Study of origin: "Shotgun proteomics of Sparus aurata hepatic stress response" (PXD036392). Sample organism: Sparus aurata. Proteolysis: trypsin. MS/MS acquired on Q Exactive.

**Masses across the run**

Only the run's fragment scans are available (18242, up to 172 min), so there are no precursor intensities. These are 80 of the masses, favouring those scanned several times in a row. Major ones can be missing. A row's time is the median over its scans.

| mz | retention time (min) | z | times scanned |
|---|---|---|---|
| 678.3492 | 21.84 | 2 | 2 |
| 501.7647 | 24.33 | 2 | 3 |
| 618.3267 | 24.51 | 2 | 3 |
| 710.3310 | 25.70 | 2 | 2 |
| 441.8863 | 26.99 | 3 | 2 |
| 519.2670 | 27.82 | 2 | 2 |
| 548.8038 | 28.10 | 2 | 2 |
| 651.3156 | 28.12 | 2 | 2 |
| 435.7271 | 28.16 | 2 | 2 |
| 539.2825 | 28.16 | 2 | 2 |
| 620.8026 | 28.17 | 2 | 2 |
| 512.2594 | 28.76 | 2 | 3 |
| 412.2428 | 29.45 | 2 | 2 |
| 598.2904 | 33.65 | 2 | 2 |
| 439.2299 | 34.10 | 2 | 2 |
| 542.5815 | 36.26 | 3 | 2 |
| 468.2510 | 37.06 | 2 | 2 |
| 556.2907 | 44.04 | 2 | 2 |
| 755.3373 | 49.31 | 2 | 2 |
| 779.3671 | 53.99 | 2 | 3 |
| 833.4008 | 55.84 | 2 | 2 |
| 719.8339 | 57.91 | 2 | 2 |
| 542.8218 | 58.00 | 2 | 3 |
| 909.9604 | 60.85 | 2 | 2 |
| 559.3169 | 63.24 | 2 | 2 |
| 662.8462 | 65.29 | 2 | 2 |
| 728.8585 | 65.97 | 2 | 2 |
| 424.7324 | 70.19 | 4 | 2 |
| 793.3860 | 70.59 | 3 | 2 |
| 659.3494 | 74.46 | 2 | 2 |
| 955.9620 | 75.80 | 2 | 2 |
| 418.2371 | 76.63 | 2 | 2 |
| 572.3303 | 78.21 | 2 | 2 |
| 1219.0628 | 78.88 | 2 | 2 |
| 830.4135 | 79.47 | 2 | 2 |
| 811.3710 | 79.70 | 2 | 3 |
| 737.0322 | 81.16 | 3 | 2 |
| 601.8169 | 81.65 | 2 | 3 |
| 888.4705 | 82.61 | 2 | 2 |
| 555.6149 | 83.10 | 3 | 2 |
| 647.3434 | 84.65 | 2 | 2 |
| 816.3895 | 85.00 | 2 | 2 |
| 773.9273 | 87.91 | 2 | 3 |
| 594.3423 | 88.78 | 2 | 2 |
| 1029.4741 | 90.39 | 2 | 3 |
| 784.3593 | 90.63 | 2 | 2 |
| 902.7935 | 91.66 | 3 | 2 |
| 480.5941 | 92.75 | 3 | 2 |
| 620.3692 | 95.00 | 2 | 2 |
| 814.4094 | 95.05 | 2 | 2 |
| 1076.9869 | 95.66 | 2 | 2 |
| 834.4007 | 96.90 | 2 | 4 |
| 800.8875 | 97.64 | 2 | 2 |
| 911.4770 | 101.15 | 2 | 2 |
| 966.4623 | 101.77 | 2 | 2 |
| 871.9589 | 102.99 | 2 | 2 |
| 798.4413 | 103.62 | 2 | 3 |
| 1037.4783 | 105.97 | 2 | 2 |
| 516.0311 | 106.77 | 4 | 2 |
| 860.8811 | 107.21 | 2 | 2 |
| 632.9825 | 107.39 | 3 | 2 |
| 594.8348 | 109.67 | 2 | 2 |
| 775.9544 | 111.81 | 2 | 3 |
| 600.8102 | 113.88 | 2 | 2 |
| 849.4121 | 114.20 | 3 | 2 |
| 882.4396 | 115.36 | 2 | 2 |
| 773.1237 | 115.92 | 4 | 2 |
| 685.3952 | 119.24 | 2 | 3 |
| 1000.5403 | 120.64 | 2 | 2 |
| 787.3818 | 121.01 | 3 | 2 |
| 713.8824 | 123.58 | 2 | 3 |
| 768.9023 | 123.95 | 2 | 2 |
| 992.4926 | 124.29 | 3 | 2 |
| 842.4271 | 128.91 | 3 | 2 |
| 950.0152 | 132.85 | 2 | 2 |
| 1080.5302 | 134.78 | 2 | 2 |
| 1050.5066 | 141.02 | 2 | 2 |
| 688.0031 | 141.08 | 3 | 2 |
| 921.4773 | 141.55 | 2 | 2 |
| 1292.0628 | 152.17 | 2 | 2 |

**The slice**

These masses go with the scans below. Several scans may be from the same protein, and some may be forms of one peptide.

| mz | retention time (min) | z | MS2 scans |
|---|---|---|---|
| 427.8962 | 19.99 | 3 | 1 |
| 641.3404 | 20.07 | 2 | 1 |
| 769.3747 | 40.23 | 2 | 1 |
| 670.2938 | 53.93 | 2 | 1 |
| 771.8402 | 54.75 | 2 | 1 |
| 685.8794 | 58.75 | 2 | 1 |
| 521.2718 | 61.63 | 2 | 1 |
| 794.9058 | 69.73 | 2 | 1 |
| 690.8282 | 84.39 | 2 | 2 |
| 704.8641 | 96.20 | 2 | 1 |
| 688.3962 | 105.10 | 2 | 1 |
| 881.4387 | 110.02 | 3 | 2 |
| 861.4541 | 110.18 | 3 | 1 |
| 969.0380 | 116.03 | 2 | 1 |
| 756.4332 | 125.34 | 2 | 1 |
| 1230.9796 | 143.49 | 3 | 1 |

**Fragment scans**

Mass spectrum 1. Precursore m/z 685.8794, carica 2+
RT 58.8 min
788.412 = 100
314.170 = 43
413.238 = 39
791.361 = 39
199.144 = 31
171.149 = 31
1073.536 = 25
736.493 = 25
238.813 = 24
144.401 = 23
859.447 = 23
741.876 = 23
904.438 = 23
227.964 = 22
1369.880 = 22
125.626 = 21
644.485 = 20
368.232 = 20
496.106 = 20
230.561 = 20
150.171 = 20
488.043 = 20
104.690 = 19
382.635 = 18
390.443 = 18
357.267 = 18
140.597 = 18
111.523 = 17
Top candidate: VVVDVAPPSVSSSK (0.90)
Assignments: 788.412 = y8 | 314.170 = int VVD | 413.238 = b4 | 199.144 = b2 | 171.149 = a2 | 1073.536 = y11 | 859.447 = y9

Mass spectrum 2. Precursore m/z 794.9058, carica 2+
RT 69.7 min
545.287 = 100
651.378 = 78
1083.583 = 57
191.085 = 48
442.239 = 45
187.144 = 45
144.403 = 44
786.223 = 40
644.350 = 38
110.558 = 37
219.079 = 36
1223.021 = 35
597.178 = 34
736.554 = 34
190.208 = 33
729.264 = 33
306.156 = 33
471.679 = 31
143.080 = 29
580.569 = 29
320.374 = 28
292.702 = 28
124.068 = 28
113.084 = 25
Top candidate: SMSLSPTYAPPPVNK (0.60)
Assignments: 651.378 = y6 | 1083.583 = y10 | 191.085 = a2 | 219.079 = b2

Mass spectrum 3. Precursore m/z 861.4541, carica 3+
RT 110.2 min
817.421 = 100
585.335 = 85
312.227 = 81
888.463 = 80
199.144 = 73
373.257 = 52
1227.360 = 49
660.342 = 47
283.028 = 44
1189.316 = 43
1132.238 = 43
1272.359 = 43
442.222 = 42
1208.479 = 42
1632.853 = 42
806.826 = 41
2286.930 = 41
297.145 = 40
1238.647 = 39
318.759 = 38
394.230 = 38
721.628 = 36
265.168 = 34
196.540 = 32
Top candidate: VVILPDRQEVTSEDLATMPDVVR (0.90)
Assignments: 817.421 = y7 | 585.335 = y5 | 312.227 = b3 | 888.463 = y8 | 199.144 = b2 | 373.257 = y3

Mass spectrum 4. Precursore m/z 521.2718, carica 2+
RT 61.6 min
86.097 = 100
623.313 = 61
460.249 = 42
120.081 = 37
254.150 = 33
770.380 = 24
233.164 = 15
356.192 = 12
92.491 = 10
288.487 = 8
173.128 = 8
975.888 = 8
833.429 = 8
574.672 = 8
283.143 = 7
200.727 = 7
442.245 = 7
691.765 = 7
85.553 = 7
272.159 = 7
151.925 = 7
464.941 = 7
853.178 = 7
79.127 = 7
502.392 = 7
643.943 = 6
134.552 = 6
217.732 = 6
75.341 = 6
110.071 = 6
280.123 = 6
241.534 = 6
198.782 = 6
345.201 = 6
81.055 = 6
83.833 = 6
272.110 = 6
Top candidate: ASLFYSPTR (0.99)
Assignments: 86.097 = immonium L/I | 623.313 = y5 | 460.249 = y4 | 120.081 = immonium F | 254.150 = b3-H2O | 770.380 = y6 | 356.192 = y3-NH3 | 272.159 = b3

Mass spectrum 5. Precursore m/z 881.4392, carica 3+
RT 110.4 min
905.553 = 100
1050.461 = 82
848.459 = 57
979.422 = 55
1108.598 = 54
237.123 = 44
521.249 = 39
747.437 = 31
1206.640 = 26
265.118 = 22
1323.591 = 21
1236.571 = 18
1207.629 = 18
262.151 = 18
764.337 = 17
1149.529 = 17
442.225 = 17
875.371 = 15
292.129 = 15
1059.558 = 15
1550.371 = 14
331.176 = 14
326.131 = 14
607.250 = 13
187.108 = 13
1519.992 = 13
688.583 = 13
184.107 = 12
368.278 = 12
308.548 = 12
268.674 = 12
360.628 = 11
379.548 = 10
Top candidate: LEQLHNLPGGFLSSVASQQDGAMSR (0.90)
Assignments: 1050.461 = y10 | 848.459 = b7 | 979.422 = y9 | 521.249 = y5 | 1323.591 = y13 | 1236.571 = y12 | 262.151 = y2 | 764.337 = y7 | 1149.529 = y11 | 875.371 = y8-NH3 | 1059.558 = b10 | 187.108 = int SV

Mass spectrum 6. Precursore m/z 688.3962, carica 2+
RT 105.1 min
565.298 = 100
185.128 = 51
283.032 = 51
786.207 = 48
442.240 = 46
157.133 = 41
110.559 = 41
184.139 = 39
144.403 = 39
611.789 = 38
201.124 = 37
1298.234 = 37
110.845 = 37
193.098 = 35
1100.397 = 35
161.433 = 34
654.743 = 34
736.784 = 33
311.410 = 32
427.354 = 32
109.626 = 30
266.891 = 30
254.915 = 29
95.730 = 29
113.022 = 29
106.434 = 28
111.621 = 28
Top candidate: ALVLTVDVPYTGK (0.60)
Assignments: 565.298 = y5 | 185.128 = b2 | 157.133 = a2

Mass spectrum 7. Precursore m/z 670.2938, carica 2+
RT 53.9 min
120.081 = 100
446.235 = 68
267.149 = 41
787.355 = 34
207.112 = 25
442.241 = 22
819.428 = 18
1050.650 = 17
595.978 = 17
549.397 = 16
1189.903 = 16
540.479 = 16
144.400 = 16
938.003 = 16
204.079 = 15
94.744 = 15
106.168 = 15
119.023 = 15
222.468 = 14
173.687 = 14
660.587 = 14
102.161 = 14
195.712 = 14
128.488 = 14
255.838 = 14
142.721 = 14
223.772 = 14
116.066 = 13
Top candidate: FFEEPEDPSSR (0.60)
Assignments: 120.081 = immonium F | 446.235 = y4 | 267.149 = a2 | 787.355 = y7

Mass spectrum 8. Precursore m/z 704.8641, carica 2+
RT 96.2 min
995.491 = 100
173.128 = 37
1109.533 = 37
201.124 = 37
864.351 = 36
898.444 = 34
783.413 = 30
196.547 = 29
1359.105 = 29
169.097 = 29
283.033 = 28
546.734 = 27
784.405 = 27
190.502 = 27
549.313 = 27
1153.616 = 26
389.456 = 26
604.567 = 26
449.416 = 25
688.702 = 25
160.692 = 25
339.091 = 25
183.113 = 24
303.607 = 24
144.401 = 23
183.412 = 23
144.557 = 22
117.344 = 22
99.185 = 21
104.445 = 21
Top candidate: VTVNPDFSFGAVR (0.99)
Assignments: 995.491 = y9 | 173.128 = a2 | 1109.533 = y10 | 201.124 = b2 | 898.444 = y8 | 783.413 = y7 | 549.313 = y5 | 183.113 = b2-H2O

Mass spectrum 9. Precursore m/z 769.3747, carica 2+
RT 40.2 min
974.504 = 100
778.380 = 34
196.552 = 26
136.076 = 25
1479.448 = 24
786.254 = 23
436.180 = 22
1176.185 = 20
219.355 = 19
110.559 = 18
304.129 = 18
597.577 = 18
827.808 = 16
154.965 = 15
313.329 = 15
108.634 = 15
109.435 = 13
Top candidate: YTGNQPVGTMNVTR (0.60)
Assignments: 974.504 = y9 | 778.380 = y7 | 136.076 = immonium Y | 436.180 = b4 | 304.129 = b3-H2O

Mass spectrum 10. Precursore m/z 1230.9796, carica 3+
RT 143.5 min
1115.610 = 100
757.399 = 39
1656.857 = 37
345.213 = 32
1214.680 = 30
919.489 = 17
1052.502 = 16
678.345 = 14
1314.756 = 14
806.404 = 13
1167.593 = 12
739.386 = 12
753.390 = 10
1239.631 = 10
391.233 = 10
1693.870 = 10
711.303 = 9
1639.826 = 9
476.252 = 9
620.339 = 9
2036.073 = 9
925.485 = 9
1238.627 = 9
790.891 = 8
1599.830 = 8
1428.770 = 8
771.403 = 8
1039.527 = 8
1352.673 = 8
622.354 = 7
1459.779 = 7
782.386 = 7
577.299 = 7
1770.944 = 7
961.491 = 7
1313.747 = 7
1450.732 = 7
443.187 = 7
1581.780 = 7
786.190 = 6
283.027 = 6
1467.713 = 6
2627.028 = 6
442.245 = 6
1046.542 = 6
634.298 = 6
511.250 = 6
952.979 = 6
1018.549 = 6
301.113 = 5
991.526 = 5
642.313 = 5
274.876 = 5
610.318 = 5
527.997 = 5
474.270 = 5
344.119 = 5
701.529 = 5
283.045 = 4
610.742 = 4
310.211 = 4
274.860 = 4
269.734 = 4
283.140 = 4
Top candidate: no reliable match

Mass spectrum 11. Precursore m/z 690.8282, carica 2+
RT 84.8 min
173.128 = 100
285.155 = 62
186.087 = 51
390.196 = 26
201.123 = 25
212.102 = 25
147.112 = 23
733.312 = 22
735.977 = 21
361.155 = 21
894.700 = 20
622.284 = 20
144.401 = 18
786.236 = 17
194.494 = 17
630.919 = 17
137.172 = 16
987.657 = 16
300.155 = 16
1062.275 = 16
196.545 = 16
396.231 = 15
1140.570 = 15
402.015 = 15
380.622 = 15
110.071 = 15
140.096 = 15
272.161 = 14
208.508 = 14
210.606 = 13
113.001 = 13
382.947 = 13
Top candidate: none found

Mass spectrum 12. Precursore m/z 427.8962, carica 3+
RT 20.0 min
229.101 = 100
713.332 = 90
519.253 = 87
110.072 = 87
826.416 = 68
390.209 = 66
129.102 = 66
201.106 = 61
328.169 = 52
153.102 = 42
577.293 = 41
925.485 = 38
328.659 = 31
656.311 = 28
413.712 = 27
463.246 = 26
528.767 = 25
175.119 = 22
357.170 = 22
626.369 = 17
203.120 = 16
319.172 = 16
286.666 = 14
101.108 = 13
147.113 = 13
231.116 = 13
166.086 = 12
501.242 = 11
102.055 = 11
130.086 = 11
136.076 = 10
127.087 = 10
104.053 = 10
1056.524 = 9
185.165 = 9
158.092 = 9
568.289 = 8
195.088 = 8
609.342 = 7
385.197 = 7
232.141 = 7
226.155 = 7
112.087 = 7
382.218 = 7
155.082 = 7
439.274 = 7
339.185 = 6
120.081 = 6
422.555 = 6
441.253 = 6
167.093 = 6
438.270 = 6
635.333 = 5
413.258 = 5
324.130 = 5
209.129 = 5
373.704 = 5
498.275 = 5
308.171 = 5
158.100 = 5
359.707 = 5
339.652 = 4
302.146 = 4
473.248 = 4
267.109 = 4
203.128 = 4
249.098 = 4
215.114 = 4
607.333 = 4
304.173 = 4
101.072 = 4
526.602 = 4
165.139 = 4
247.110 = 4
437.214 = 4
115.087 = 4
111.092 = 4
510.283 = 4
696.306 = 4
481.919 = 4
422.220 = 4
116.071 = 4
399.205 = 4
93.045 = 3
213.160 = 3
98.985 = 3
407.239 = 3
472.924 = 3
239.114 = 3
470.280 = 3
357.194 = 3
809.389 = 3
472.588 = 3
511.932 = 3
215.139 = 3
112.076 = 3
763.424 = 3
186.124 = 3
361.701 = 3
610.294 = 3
Top candidate: KPMVLGHEASGR (0.99)
Assignments: 229.101 = int PM | 713.332 = y7 | 519.253 = y5 | 110.072 = immonium H | 826.416 = y8 | 390.209 = y4 | 201.106 = int PM-CO | 328.169 = int PMV | 577.293 = y11 2+ | 925.485 = y9 | 328.659 = y6 2+ | 656.311 = y6 | 413.712 = y8 2+ | 463.246 = y9 2+ | 528.767 = y10 2+ | 175.119 = y1 | 357.170 = y7 2+ | 626.369 = b6 | 203.120 = int MV-CO | 319.172 = y3 | 101.108 = a1 | 231.116 = int MV | 501.242 = y5-H2O | 102.055 = immonium E | 104.053 = immonium M | 1056.524 = y10 | 185.165 = int VL-CO | 158.092 = y1-NH3 | 568.289 = y11-H2O 2+ | 195.088 = int GH | 609.342 = b6-NH3 | 385.197 = y11 3+ | 232.141 = y2 | 226.155 = b2 | 112.087 = immonium R-NH3 | 382.218 = b7 2+ | 339.185 = b3-H2O | 441.253 = int PMVL | 167.093 = int GH-CO | 635.333 = int PMVLGH | 324.130 = int GHE | 209.129 = b2-NH3 | 373.704 = b7-NH3 2+ | 498.275 = int PMVLG | 308.171 = int LGH | 302.146 = y3-NH3 | 473.248 = b9-H2O 2+ | 267.109 = int HE | 249.098 = int HE-H2O | 215.114 = y2-NH3 | 437.214 = int LGHE | 696.306 = y7-NH3 | 422.220 = precursor-NH3 3+ | 213.160 = int VL | 407.239 = int VLGH | 239.114 = int HE-CO | 357.194 = b3 | 809.389 = y8-NH3 | 763.424 = b7

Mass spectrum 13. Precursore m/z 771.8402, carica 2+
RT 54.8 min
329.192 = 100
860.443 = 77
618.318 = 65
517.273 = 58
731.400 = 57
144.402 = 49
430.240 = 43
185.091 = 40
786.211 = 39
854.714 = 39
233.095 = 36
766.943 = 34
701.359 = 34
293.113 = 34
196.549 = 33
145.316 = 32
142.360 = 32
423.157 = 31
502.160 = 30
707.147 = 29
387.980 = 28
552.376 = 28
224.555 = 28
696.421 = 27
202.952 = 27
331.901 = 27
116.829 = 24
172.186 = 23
Top candidate: EMSGDYELTSTPGR (0.90)
Assignments: 329.192 = y3 | 860.443 = y8 | 618.318 = y6 | 517.273 = y5 | 731.400 = y7 | 430.240 = y4 | 233.095 = a2 | 293.113 = int YE | 502.160 = b5-H2O

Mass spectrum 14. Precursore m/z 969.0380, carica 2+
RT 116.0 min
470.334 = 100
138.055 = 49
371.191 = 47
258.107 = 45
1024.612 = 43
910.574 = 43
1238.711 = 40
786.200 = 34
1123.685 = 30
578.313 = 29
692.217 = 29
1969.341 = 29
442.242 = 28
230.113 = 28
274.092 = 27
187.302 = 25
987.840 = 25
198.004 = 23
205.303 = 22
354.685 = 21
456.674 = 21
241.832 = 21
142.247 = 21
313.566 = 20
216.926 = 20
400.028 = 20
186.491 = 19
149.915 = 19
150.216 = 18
Top candidate: QELTNLDVNAQIQPLLK (0.90)
Assignments: 470.334 = y4 | 371.191 = b3 | 258.107 = b2 | 1024.612 = y9 | 910.574 = y8 | 1238.711 = y11 | 1123.685 = y10 | 230.113 = a2

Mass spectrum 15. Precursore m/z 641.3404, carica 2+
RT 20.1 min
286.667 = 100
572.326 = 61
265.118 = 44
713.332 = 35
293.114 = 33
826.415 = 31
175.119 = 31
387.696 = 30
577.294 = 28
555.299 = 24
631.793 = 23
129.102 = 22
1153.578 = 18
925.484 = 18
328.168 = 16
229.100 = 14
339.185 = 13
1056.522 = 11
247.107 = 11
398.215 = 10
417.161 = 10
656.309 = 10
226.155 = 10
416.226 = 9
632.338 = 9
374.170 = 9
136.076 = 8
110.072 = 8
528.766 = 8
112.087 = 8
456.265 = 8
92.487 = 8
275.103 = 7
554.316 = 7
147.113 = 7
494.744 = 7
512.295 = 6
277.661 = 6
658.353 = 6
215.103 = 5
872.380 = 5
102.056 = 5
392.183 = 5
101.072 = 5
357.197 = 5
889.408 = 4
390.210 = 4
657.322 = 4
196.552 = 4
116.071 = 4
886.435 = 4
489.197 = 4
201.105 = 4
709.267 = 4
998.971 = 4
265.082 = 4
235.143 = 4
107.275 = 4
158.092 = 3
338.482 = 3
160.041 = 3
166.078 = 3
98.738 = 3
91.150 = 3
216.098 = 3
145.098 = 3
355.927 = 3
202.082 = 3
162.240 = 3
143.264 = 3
The same neutral mass as scan 12, in a different charge state and at about the same time. Recurring here: scan 12's y4, y6, y7, y8, y9, y10, y10 2+ and y11 2+.
Top candidate: KPMVLGHEASGR (0.99)
Assignments: 713.332 = y7 | 826.415 = y8 | 175.119 = y1 | 577.294 = y11 2+ | 1153.578 = y11 | 925.484 = y9 | 328.168 = int PMV | 339.185 = b3-H2O | 1056.522 = y10 | 656.309 = y6 | 226.155 = b2 | 632.338 = precursor-H2O 2+ | 110.072 = immonium H | 528.766 = y10 2+ | 112.087 = immonium R-NH3 | 456.265 = b4 | 102.056 = immonium E | 357.197 = b3 | 390.210 = y4 | 158.092 = y1-NH3 | 216.098 = int ASG

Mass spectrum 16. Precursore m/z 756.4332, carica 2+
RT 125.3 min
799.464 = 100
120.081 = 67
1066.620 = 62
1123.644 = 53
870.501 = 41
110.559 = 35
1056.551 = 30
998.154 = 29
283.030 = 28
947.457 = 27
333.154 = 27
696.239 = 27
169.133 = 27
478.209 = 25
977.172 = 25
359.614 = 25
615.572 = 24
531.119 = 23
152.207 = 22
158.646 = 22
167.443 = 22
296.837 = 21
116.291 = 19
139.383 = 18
Top candidate: IGFAGPVAPSLDVLR (0.90)
Assignments: 799.464 = y7 | 120.081 = immonium F | 1066.620 = y10 | 1123.644 = y11 | 870.501 = y8 | 333.154 = int GFAG

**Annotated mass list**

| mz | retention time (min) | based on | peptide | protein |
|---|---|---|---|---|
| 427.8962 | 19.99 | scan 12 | KPMVLGHEASGR | SORD |
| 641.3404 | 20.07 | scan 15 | KPMVLGHEASGR | SORD |
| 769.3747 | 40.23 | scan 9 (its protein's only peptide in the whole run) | YTGNQPVGTMNVTR (uncertain) | E3 ubiquitin-protein ligase (A0A671XR32), if the peptide is right (rests on one peptide) |
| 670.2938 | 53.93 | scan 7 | FFEEPEDPSSR (uncertain) | a variant or close relative of Serine/threonine-protein phosphatase 2A 55 kDa regulatory subunit B (A0A671XV86), if the peptide is right |
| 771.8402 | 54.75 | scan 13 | EMSGDYELTSTPGR | Protein AMBP (A0A671WGZ9) |
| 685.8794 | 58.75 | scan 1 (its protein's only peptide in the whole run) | VVVDVAPPSVSSSK | PTGR3 (rests on one peptide) |
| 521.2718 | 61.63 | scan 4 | ASLFYSPTR | Fetuin B (A0A671VS13) |
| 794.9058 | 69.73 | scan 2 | SMSLSPTYAPPPVNK (uncertain) | ACBD5, if the peptide is right |
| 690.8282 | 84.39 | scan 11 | unlabelled | - |
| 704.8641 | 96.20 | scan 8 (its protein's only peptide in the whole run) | VTVNPDFSFGAVR | ftr82 (rests on one peptide) |
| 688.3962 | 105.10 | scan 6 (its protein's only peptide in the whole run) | ALVLTVDVPYTGK (uncertain) | HAO2, if the peptide is right (rests on one peptide) |
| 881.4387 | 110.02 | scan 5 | LEQLHNLPGGFLSSVASQQDGAMSR | Epoxide hydrolase 2, cytoplasmic (A0A671Z0Y3) |
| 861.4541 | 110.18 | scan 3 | VVILPDRQEVTSEDLATMPDVVR | USP5 |
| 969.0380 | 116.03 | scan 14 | QELTNLDVNAQIQPLLK | apobb.1 |
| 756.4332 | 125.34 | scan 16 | IGFAGPVAPSLDVLR | arylamine N-acetyltransferase (A0A671XEL2) |
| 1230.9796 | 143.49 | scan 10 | unlabelled | - |